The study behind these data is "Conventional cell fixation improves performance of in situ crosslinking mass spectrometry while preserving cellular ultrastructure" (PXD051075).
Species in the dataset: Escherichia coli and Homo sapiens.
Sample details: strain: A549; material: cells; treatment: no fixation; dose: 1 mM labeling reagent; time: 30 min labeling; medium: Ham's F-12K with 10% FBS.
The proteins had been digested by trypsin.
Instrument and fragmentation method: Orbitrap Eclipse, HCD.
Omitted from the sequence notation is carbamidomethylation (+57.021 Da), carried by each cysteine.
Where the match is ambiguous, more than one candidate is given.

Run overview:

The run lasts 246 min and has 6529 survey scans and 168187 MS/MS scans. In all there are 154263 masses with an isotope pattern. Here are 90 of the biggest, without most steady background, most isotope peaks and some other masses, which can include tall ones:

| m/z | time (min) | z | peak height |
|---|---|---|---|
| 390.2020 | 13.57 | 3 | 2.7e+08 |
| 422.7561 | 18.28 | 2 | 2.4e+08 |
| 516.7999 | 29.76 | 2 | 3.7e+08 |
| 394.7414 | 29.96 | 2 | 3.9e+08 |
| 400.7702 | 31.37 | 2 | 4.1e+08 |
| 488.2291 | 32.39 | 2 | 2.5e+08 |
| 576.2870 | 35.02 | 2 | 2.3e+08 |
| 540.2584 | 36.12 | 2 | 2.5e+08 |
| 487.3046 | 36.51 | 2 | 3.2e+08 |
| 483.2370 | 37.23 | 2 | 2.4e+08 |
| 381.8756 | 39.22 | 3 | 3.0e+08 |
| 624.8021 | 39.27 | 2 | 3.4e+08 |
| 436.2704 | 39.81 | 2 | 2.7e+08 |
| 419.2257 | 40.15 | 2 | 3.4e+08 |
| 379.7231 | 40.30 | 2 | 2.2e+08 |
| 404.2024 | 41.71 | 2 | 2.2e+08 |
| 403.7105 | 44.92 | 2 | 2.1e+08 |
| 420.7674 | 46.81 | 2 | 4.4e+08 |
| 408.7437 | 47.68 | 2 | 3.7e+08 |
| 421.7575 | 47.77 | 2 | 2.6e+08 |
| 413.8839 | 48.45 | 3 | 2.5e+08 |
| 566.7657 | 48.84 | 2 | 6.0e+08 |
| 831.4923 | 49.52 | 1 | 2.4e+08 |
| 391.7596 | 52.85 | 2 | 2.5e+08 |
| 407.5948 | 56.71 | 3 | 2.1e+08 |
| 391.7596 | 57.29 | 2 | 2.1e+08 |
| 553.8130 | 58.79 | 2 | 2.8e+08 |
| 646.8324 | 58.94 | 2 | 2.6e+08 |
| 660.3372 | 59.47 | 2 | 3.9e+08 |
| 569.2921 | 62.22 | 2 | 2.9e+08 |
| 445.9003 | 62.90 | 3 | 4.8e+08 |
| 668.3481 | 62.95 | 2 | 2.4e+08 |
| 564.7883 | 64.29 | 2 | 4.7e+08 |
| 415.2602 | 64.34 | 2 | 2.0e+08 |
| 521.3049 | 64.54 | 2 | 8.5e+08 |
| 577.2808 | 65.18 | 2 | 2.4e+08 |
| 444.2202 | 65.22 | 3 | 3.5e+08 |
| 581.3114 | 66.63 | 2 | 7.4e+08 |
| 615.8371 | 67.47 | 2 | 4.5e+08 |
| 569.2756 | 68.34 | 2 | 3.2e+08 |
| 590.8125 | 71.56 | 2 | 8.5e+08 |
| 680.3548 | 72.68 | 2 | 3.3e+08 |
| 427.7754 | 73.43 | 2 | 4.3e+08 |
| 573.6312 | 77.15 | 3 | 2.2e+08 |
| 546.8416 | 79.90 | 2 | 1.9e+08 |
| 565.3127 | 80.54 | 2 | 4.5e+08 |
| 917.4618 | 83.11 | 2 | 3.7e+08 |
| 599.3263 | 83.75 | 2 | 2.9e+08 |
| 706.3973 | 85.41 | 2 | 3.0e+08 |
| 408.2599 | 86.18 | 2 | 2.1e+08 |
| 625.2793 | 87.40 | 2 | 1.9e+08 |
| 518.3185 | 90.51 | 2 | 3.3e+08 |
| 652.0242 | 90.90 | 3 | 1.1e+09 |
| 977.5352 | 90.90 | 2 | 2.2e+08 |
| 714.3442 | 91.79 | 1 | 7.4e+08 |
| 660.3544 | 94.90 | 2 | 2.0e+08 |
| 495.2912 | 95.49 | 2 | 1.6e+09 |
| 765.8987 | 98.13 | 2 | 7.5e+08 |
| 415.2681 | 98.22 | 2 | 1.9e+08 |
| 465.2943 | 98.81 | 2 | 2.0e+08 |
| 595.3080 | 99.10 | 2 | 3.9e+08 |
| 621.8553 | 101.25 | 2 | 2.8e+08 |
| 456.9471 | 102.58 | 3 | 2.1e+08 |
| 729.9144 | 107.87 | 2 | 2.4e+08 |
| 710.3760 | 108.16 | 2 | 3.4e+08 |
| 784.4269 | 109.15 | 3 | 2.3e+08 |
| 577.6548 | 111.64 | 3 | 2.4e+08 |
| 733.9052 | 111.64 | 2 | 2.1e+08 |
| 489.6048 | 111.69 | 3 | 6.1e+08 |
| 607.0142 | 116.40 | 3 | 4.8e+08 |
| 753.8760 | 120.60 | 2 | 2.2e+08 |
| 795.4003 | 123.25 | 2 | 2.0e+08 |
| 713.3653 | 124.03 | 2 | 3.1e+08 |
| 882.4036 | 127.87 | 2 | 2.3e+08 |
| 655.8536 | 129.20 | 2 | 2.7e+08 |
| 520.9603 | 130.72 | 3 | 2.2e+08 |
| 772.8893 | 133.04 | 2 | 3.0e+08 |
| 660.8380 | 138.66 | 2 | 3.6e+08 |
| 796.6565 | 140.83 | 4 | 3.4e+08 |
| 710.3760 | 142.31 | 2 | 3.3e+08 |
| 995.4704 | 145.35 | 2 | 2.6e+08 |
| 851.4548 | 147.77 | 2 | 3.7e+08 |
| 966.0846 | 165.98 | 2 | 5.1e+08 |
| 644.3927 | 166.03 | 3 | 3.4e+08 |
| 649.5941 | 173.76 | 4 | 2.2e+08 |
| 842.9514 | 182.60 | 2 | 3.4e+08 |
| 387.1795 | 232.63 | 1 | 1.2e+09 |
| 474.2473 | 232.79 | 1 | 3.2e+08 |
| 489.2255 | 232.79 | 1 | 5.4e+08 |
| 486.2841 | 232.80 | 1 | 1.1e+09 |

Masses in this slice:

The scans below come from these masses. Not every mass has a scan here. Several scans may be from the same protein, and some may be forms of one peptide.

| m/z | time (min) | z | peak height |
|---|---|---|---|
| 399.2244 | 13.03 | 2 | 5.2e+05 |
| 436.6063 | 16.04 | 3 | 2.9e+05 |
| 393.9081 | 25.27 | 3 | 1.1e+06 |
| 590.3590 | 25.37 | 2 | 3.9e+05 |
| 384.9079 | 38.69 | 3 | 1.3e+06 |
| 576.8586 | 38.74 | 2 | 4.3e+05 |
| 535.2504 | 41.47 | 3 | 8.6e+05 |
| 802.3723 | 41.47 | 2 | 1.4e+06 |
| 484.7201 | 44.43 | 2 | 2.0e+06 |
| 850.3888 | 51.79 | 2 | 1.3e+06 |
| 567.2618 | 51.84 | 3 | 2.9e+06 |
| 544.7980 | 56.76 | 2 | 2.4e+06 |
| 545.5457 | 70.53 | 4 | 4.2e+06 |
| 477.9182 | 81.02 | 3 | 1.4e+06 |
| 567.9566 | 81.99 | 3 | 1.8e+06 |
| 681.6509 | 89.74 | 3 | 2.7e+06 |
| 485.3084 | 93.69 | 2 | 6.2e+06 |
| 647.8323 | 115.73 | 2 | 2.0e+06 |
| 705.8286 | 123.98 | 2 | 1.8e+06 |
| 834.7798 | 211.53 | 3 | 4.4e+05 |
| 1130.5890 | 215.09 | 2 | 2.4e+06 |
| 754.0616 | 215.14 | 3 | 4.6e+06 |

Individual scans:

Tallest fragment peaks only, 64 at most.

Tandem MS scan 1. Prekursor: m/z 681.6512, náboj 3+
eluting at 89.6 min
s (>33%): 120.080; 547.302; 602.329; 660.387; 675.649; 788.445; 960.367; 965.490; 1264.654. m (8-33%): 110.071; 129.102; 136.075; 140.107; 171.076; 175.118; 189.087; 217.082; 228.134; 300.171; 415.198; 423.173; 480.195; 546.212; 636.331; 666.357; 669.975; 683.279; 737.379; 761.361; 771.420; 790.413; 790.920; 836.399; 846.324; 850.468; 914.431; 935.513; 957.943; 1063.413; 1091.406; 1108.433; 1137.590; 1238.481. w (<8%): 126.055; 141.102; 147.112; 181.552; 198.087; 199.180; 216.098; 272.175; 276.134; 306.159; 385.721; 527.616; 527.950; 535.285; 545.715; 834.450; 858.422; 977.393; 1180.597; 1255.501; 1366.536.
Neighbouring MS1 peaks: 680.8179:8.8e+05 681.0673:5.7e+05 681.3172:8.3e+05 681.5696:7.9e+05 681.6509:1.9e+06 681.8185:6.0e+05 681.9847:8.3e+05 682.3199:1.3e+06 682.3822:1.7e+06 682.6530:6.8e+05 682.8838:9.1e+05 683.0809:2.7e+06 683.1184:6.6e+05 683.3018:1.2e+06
Ion assignments: immonium F 120.080, y1 175.118, b2-H2O 198.087, b2 216.098, int FQ 276.134, y2 306.159, b8-H2O++ 423.173, b9-H2O++ 480.195, b10-H2O++ 545.715, b10-NH3++ 546.212, y4 547.302, y5 660.387, precursor-H2O+++ 675.649, b12-H2O++ 683.279, y6-NH3 771.420, y6 788.445, b8-NH3 846.324, y15++ 914.431, y7 935.513, y16++ 957.943, b9-NH3 960.367, b9 977.393, b10-NH3 1091.406, b10 1108.433, y9 1180.597, b11-NH3 1238.481, b11 1255.501, b12-NH3 1366.536
Interpretation: QSSSSRDDNMFQIGK(prop)MR
Posterior probability: 90%

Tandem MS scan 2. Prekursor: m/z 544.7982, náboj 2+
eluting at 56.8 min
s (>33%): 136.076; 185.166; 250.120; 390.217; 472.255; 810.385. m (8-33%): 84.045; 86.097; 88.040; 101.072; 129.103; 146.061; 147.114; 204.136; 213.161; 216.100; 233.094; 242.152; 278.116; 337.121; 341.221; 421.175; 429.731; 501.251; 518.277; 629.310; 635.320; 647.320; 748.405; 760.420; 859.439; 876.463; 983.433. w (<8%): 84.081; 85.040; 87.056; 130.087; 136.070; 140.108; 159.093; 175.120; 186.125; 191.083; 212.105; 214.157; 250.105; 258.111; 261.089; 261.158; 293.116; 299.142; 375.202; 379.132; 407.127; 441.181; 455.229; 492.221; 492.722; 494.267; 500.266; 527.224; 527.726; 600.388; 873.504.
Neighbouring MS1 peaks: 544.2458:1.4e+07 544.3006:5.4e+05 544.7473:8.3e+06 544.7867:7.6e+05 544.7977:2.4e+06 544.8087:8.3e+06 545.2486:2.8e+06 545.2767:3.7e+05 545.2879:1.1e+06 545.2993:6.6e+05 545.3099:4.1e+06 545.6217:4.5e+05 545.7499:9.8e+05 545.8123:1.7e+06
Ion assignments: immonium Q-NH3 84.045, immonium L/I 86.097, immonium N 87.056, immonium Q 101.072, y1 175.120, b2 216.100, y4 600.388, y5 760.420, y6 873.504
Interpretation: TNLCQK(prop)IR
Posterior probability: 40%
Other candidates: another sequence or form, 60%

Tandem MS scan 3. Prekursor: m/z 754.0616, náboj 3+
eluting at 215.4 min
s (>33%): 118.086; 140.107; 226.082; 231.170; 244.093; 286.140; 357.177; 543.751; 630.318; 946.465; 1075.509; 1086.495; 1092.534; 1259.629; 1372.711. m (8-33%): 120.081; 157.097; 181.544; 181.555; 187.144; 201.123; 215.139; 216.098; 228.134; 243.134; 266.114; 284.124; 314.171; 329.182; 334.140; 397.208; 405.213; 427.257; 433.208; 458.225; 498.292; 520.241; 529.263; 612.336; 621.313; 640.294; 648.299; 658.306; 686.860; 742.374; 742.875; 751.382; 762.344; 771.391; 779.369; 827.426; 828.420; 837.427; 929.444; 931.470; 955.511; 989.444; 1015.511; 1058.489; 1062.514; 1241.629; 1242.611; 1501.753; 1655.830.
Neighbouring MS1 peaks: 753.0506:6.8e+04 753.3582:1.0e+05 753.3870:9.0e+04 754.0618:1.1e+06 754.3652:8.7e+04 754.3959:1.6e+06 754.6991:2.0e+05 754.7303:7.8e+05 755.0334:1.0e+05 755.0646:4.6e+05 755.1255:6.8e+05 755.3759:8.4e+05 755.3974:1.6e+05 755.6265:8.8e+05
Ion assignments: immonium F 120.081, a2 215.139, b2 243.134, b3 314.171, b4-H2O 397.208, b5 529.263, b11-H2O++ 621.313, b11++ 630.318, b12++ 686.860, y6 751.382, b11-H2O 1241.629, b11-NH3 1242.611, b11 1259.629, b12 1372.711
Interpretation: IEATNNPRLSYIHPNAFFR
Posterior probability: 85%
Other candidates: another sequence or form, 15%

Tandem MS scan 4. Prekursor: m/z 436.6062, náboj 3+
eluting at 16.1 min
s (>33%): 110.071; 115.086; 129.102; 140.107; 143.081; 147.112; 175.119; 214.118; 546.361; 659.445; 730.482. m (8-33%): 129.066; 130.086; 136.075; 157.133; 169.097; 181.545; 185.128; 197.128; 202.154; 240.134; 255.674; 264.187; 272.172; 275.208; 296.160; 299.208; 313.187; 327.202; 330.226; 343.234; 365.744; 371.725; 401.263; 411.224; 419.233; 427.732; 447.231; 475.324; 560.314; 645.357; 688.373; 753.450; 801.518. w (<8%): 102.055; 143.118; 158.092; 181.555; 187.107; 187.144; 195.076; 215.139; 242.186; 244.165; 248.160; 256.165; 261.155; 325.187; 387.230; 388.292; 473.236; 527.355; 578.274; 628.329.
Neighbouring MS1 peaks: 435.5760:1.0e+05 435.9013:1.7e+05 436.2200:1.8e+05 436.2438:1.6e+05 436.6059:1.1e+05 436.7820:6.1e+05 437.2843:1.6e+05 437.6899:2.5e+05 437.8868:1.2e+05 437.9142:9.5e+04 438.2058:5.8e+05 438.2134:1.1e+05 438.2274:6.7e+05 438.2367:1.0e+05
Ion assignments: immonium E 102.055, b2++ 129.102, y1-NH3 130.086, y1 147.112, y3 343.234, y4 527.355, y6 753.450
Interpretation: KKQVAPEK(prop)PVK
Posterior probability: 90%

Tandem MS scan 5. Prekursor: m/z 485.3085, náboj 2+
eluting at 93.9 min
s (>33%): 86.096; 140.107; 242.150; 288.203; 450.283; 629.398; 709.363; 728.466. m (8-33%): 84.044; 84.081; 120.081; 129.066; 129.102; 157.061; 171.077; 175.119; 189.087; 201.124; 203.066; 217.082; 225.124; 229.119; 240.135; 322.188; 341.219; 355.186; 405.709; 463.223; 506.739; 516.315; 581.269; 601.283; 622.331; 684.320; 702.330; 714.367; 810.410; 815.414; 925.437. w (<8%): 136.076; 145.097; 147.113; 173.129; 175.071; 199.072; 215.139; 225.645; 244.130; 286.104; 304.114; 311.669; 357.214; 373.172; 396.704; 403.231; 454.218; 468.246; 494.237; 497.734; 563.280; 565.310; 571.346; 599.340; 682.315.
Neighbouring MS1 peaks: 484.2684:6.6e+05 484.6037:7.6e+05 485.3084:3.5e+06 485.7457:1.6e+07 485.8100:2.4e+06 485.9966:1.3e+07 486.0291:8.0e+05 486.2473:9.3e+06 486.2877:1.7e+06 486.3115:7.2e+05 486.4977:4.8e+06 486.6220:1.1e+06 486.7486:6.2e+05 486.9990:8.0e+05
Ion assignments: immonium L/I 86.096, y1 175.119, b2-NH3 225.124, b2 242.150, y2 288.203, b3 341.219, y3 403.231, y4 516.315, y5 629.398, y6 728.466
Interpretation: GK(prop)VLIDIR
Posterior probability: 90%

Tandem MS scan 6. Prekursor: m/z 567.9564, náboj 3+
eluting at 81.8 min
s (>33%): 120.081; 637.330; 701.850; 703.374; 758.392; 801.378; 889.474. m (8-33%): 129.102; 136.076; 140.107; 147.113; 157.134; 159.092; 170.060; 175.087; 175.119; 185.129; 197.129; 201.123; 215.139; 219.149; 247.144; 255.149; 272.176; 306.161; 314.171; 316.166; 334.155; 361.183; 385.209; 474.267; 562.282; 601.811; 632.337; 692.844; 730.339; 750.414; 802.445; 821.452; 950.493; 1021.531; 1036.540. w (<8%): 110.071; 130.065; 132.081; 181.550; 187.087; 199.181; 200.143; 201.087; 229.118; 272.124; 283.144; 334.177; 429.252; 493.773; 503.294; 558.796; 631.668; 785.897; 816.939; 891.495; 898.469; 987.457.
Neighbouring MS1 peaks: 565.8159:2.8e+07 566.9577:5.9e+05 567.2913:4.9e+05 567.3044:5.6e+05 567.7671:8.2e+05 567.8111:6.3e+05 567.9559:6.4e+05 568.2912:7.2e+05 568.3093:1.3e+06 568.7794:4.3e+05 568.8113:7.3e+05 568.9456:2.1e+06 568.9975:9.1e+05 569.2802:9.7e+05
Ion assignments: immonium W 159.092, y1 175.119, a2 272.176, y7++ 429.252, y8++ 493.773, precursor-NH3+++ 562.282, y10++ 601.811, y11++ 637.330, y12-H2O++ 692.844, y12++ 701.850, y13++ 758.392
Interpretation: WLEASEEERQVGLR
Posterior probability: 99%
Likely also present: LAEALYIADR, charge 2, m/z 567.81; its peaks: b2 185.129, b3 314.171, y3 361.183, b4 385.209, y4 474.267, y6 750.414, y7 821.452, y8 950.493, y9 1021.531

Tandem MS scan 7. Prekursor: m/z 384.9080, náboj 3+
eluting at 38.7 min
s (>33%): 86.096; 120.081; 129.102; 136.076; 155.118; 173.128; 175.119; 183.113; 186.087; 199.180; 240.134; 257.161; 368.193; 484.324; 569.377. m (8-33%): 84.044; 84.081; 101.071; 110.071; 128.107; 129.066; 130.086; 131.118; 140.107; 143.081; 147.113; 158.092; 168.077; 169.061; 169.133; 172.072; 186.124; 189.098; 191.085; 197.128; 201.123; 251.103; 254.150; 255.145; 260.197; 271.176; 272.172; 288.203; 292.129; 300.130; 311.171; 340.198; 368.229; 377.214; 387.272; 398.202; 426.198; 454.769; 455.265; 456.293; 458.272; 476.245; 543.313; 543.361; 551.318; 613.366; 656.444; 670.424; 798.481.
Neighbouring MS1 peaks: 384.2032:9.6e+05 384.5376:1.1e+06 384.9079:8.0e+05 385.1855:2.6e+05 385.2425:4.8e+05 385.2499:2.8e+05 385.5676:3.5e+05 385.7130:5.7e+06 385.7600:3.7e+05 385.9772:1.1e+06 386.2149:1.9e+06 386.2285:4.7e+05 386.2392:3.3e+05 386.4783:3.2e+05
Ion assignments: immonium E-H2O 84.044, immonium K-NH3 84.081, immonium L/I 86.096, immonium Q 101.071, y1-NH3 158.092, y1 175.119, a2 199.180, y2-NH3 271.176, y2 288.203, y3 387.272, y8-H2O++ 454.769, y8-NH3++ 455.265, y4 484.324, y5 613.366, y7 798.481
Interpretation: LLQGKEPVIR
Posterior probability: 99%

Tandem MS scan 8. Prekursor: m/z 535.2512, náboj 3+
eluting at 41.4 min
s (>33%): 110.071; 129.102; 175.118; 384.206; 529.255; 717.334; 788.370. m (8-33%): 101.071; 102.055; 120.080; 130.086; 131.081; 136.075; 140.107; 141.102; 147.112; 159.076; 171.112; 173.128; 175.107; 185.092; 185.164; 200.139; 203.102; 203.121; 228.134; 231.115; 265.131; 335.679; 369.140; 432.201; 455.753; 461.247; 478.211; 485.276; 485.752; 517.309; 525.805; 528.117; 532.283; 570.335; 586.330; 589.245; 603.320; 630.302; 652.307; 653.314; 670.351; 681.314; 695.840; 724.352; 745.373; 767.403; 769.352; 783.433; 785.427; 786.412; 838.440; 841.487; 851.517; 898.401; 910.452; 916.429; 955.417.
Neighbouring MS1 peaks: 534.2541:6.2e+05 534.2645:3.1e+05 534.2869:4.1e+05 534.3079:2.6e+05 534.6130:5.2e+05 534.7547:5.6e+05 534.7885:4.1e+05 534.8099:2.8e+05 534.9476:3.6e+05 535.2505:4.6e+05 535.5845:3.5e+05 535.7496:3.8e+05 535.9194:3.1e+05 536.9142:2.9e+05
Ion assignments: immonium Q 101.071, immonium E 102.055, a2 175.107, y1 175.118, b2-H2O 185.092, b2 203.102, y4++ 265.131, y3 432.201, y4 529.255, b5 589.245, y5 630.302, y6 717.334, y7 788.370, y8 916.429
Interpretation: TTEEQVQASTPCPR
Posterior probability: 99%
Likely also present: IVERDGLSEAAAQSR, charge 3, m/z 534.61; its peaks: y4 461.247, y5 532.283, y6 603.320, b6 670.351, b7 783.433

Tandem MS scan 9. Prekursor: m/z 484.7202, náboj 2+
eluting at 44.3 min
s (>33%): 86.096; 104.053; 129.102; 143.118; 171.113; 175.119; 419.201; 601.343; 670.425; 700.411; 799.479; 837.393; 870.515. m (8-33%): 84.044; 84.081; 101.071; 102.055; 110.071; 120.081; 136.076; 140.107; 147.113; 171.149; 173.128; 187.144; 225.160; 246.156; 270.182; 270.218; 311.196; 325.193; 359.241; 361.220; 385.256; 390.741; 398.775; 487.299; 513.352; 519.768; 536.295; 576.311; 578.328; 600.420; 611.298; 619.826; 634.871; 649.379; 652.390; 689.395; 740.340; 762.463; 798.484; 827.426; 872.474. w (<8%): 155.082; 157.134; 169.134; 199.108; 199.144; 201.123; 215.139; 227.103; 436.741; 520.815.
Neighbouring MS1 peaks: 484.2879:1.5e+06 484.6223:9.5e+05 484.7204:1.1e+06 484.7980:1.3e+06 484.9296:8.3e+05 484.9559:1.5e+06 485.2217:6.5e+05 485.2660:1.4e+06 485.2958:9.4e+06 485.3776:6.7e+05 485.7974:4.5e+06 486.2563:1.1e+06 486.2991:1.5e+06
Ion assignments: immonium E-H2O 84.044, immonium L/I 86.096, immonium E 102.055, immonium M 104.053, immonium Y 136.076, y1 175.119, y6++ 419.201, y4 611.298, y5 740.340, y6 837.393
Interpretation: MPECYIR
Posterior probability: 98%
Likely also present: VAVVNQIAR, charge 2, m/z 485.30; its peaks: b2 171.113, y2 246.156, b3 270.182, y3 359.241, y4 487.299, y5 601.343, y6 700.411, y7 799.479, y8 870.515

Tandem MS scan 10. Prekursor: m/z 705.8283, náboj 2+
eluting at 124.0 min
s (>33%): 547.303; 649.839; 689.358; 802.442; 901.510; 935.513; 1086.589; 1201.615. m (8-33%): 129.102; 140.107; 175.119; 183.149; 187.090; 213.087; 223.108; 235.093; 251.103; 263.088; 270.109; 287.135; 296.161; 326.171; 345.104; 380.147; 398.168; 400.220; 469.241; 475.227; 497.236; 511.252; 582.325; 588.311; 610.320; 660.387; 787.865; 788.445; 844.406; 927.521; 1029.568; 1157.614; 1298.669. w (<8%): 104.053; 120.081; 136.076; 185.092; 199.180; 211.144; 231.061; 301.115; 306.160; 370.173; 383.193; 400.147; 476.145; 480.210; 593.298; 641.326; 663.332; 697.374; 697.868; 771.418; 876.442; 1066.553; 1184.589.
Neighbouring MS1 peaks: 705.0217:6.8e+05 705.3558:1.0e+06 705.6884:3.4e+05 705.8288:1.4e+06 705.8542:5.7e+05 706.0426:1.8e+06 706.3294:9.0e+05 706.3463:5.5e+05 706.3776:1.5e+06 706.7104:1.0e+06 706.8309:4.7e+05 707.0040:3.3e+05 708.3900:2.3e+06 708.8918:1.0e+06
Relative to scan 1, the neutral mass is about 632.29 Da lighter. Recurring here: scan 1's y1, y2, y4, y5, y6 and y7. Moved by the same mass: that scan's b9 to 345.104 (b3 here), b10 to 476.145 (b4 here).
Ion assignments: immonium M 104.053, immonium F 120.081, y1 175.119, b2 231.061, y2 306.160, b3 345.104, b4 476.145, y4 547.303, y5 660.387, y6-NH3 771.418, y6 788.445, y7 935.513, y8 1066.553
Interpretation: DDNMFQIGK(prop)MR
Posterior probability: 90%

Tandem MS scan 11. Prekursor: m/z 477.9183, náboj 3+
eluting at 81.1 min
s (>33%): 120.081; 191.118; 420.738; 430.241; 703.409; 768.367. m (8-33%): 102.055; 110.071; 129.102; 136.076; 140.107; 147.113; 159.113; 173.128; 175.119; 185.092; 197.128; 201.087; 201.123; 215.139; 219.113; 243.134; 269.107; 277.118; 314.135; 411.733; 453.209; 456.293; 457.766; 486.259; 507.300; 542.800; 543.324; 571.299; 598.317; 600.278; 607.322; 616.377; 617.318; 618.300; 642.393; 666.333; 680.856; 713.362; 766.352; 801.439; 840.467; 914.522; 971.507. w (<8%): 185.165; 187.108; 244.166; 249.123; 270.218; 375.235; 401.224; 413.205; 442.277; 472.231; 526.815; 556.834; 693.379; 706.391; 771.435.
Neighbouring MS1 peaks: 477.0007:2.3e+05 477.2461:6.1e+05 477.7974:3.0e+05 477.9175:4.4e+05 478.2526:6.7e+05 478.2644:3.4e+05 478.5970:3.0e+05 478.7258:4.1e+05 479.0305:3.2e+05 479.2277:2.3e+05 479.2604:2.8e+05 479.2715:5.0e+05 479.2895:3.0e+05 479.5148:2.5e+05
Ion assignments: immonium E 102.055, immonium H 110.071, immonium F 120.081, int SI-CO 173.128, y1 175.119, a2 191.118, int SI 201.123, int EL-CO 215.139, b2 219.113, int EL 243.134, int FE-CO 249.123, int MH 269.107, int FE 277.118, y3 375.235, y7-H2O++ 411.733, y7++ 420.738, y8++ 486.259, y9++ 542.800, y10-H2O++ 598.317, y10++ 607.322, y5 616.377, y11++ 680.856, y6 703.409, y7 840.467, y8 971.507
Interpretation: AFELMHSGK(prop)SIR
Posterior probability: 85%
Other candidates: another sequence or form, 15%

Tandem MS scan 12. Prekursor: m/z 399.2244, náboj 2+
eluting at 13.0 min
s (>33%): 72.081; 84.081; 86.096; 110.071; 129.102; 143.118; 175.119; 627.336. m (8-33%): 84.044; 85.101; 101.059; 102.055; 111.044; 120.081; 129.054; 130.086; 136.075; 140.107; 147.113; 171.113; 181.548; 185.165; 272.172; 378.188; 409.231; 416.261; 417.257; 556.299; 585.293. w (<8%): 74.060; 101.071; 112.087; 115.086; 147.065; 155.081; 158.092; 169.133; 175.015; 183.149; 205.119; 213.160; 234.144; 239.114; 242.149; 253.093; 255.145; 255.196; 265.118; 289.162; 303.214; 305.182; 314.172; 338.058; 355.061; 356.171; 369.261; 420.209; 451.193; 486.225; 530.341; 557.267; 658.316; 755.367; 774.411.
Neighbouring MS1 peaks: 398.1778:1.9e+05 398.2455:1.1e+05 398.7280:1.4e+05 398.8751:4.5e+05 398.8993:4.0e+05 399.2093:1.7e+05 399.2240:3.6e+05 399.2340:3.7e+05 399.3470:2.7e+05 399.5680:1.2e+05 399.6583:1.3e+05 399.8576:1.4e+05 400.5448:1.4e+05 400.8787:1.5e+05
Ion assignments: immonium V 72.081, immonium H 110.071, immonium R-NH3 112.087, immonium F 120.081, a2 143.118, y1-NH3 158.092, b2 171.113, y1 175.119, b3 242.149, y2-NH3 255.145, y2 272.172, y5++ 314.172, int AFH 356.171, y3 409.231, y4 556.299, y5 627.336
Interpretation: AVAFHPR
Posterior probability: 99%

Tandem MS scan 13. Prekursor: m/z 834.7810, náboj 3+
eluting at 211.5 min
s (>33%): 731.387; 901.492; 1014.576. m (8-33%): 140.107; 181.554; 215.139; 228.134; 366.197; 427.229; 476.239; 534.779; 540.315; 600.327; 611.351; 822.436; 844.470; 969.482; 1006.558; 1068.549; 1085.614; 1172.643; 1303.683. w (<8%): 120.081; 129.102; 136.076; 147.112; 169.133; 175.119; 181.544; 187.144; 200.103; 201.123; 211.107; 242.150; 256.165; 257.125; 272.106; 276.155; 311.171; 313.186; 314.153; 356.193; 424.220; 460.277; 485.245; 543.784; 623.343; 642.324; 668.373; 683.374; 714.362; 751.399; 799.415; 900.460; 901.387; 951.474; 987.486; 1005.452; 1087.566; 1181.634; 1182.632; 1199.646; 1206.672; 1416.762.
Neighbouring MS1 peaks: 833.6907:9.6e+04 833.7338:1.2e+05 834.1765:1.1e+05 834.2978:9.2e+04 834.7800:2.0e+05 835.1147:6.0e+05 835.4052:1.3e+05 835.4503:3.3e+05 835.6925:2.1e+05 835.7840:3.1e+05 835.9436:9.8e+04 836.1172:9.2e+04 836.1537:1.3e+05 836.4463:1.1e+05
Ion assignments: y1 175.119, int QA 200.103, int LS 201.123, b2-NH3 211.107, b2 228.134, int LAG 242.150, int ALA 256.165, int QQ 257.125, int QAL 313.186, b3 356.193, y6++ 366.197, b4 427.229, b5 540.315, b6 611.351, b7 668.373, y6-NH3 714.362, y6 731.387, b8 799.415, y7 844.470, b9 900.460, y8 901.492, b10-H2O 969.482, b10 987.486, y9 1014.576, b11-H2O 1068.549, y10 1085.614, y11 1172.643, b12-H2O 1181.634, b12-H2O M+1 1182.632, b12 1199.646, y12 1303.683, y13 1416.762
Interpretation: VQQALAGMTSVLMSAIGLPVCLSR
Posterior probability: 99%

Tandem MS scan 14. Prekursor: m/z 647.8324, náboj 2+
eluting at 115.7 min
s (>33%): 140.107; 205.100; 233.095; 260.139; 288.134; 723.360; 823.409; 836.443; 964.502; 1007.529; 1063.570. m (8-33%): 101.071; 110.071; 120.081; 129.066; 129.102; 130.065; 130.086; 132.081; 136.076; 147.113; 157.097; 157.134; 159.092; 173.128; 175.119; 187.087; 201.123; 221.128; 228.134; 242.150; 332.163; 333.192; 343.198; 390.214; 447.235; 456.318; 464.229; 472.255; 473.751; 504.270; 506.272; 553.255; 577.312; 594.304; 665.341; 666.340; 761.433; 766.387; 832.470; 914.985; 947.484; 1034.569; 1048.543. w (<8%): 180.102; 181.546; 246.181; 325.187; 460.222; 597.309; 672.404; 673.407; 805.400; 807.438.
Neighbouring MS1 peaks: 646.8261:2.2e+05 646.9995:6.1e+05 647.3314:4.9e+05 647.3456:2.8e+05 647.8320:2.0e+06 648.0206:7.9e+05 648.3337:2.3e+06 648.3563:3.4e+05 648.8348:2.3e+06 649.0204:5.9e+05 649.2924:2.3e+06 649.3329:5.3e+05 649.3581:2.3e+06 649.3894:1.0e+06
Ion assignments: immonium F 120.081, y1-H2O 129.102, y1-NH3 130.086, y1 147.113, immonium W 159.092, a2 260.139, b2 288.134, int K(prop)GT-H2O 325.187, y2 333.192, int K(prop)GT 343.198, y3 390.214, y4 447.235, b3 472.255, y9++ 504.270, y5 594.304, y10++ 597.309, y6 665.341, y7 766.387, y8-H2O 805.400, y8 823.409, y9 1007.529
Interpretation: TWK(prop)GTAFGGWK
Posterior probability: 90%

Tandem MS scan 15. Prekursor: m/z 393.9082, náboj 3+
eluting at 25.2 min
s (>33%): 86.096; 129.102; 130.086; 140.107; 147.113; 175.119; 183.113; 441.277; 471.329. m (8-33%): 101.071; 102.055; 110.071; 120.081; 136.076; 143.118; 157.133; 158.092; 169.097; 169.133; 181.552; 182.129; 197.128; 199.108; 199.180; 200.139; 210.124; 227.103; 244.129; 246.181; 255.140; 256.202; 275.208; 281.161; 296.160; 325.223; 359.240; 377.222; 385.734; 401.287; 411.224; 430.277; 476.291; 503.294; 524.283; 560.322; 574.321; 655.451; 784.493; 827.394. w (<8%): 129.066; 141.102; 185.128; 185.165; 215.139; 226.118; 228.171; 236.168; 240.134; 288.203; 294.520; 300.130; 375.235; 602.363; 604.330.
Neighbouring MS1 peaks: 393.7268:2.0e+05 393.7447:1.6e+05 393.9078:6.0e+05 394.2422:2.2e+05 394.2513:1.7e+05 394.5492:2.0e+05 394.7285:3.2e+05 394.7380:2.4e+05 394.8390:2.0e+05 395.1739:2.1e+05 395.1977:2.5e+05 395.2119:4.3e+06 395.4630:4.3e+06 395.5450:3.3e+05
Ion assignments: a1 101.071, immonium E 102.055, y1-H2O 129.102, y1-NH3 130.086, y1 147.113, a2 200.139, b2-H2O 210.124, y4++ 236.168, y2 275.208, b3-H2O 281.161, y7+++ 294.520, int PVK 325.223, int PEK(prop) 411.224, y7++ 441.277, y4 471.329, y5 655.451, y6 784.493
Interpretation: QVAPEK(prop)PVKK
Posterior probability: 90%

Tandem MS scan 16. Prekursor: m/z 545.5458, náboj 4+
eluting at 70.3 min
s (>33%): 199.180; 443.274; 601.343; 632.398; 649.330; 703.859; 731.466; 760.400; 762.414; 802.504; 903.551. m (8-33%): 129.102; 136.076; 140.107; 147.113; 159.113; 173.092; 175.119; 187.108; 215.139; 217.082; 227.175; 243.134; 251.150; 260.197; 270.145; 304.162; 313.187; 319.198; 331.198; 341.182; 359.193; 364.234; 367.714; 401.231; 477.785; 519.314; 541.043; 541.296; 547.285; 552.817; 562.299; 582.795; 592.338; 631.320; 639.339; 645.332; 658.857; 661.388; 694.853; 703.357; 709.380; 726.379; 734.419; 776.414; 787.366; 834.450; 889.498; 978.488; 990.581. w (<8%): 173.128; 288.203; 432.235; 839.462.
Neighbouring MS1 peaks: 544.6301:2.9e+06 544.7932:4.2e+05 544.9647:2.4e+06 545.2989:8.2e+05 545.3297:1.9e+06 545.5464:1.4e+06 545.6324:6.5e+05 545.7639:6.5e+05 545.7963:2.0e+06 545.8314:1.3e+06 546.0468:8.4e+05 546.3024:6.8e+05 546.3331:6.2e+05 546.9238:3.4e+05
Ion assignments: -
Interpretation: unidentified

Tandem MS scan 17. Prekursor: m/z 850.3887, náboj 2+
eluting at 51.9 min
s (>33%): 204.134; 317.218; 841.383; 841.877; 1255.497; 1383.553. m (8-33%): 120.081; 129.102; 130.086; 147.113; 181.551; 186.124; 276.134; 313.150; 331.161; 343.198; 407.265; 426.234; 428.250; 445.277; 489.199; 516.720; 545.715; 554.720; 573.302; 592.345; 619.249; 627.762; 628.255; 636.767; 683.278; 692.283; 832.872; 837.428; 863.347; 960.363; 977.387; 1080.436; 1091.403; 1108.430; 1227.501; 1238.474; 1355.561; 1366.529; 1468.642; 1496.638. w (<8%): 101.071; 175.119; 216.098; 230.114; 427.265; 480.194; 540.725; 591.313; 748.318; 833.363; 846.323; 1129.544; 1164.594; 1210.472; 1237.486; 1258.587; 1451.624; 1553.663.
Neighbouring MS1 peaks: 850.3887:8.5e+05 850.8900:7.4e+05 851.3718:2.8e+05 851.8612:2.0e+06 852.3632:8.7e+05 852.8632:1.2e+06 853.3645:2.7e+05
Against scan 1, the neutral mass is about 343.17 Da lighter. Shared peaks include scan 1's b2, b9, b10 and b11. Shifted by that mass: that scan's y4 to 204.134 (y2 here), y5 to 317.218 (y3 here), y6 to 445.277 (y4 here), y7 to 592.345 (y5 here), y9 to 837.428 (y7 here).
Ion assignments: a1 101.071, immonium F 120.081, y1-H2O 129.102, y1-NH3 130.086, y1 147.113, y2-H2O 186.124, y2 204.134, b2 216.098, int FQ 276.134, y3 317.218, y4-H2O 427.265, y4-NH3 428.250, y4 445.277, b9-H2O++ 480.194, b9++ 489.199, b10-H2O++ 545.715, b10++ 554.720, y5 592.345, b11-H2O++ 619.249, b11++ 628.255, b12-H2O++ 683.278, b12++ 692.283, b7 748.318, y7 837.428, precursor-H2O++ 841.383, precursor-NH3++ 841.877, b8-NH3 846.323, b8 863.347, b9-NH3 960.363, b9 977.387, a10 1080.436, b10-NH3 1091.403, b10 1108.430, a11 1227.501, b11-H2O 1237.486, b11-NH3 1238.474, b11 1255.497, a12 1355.561, b12-NH3 1366.529, b12 1383.553, a13 1468.642, b13 1496.638, b14 1553.663
Interpretation: QSSSSRDDNMFQIGK
Posterior probability: 99%

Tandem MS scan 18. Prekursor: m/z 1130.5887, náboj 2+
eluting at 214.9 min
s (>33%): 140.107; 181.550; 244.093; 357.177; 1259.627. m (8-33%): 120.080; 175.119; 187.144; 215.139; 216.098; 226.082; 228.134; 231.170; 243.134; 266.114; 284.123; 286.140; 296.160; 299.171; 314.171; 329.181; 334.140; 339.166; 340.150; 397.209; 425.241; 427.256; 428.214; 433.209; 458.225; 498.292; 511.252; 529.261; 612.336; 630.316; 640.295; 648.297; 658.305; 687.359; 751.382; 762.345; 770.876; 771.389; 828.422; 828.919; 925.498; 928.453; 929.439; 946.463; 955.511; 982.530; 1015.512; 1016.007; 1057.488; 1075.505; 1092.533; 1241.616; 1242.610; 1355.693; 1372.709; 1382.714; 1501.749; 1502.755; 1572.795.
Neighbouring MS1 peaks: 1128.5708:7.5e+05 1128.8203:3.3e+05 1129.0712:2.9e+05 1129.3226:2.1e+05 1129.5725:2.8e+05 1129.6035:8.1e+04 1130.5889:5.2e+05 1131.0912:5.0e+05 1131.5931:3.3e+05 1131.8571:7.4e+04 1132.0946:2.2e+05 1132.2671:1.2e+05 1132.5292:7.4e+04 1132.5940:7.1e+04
The same neutral mass as scan 3, in a different charge state. The peaks in common include that scan's b2, b3, b5, b11, b11++, b12 and y6.
Ion assignments: immonium F 120.080, y1 175.119, a2 215.139, b2 243.134, b3-H2O 296.160, b3 314.171, b4-H2O 397.209, b5-H2O 511.252, b5 529.261, b11++ 630.316, y6 751.382, b11-H2O 1241.616, b11-NH3 1242.610, b11 1259.627, b12-NH3 1355.693, b12 1372.709
Interpretation: IEATNNPRLSYIHPNAFFR
Posterior probability: 90%

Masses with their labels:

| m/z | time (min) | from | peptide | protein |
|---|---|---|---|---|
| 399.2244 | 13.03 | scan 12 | AVAFHPR | BOP1 |
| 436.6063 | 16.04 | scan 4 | KKQVAPEK(prop)PVK | SUB1 |
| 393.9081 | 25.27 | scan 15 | QVAPEK(prop)PVKK | SUB1 |
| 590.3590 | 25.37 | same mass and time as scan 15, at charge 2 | QVAPEK(prop)PVKK | SUB1 |
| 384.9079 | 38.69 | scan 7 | LLQGKEPVIR | LMF2 |
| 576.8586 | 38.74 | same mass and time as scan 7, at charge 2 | LLQGKEPVIR | LMF2 |
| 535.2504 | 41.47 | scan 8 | TTEEQVQASTPCPR | BOP1 |
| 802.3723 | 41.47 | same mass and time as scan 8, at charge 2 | TTEEQVQASTPCPR | BOP1 |
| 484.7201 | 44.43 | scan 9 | MPECYIR | LSM4 |
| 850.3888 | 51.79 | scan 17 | QSSSSRDDNMFQIGK | SUB1 |
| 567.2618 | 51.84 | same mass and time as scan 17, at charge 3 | QSSSSRDDNMFQIGK | SUB1 |
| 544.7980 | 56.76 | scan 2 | TNLCQK(prop)IR (only a guess) | ADH5, if the peptide is right |
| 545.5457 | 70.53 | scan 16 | unlabelled | - |
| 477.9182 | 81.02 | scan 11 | AFELMHSGK(prop)SIR | ADH5 |
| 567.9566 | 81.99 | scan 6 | WLEASEEERQVGLR | BOP1 |
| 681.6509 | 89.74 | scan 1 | QSSSSRDDNMFQIGK(prop)MR | SUB1 |
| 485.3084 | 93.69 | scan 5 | GK(prop)VLIDIR | SUB1 |
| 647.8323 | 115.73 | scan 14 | TWK(prop)GTAFGGWK | ADH5 |
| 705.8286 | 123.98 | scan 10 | DDNMFQIGK(prop)MR | SUB1 |
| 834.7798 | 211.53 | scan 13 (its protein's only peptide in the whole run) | VQQALAGMTSVLMSAIGLPVCLSR | DTX2 (rests on one peptide) |
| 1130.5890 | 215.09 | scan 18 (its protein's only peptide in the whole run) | IEATNNPRLSYIHPNAFFR | LRRN3 (rests on one peptide) |
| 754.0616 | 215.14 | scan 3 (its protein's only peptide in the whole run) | IEATNNPRLSYIHPNAFFR | LRRN3 (rests on one peptide) |

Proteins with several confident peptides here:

- Scans 1, 4, 5, 10, 15 and 17: 6 peptides of Activated RNA polymerase II transcriptional coactivator p15 (SUB1, P53999). These scans cover residues 28-39, 54-70 and 79-86 of its 127 residues.
- Scans 6, 8 and 12: 3 peptides of Ribosome biogenesis protein BOP1 (BOP1, Q14137). These scans cover residues 97-110, 515-528 and 668-674 of its 746 residues.
- Scans 11 and 14: 2 peptides of Alcohol dehydrogenase class-3 (ADH5, P11766). These scans cover residues 313-323 and 358-369 of its 374 residues. Scan 2 may belong here too.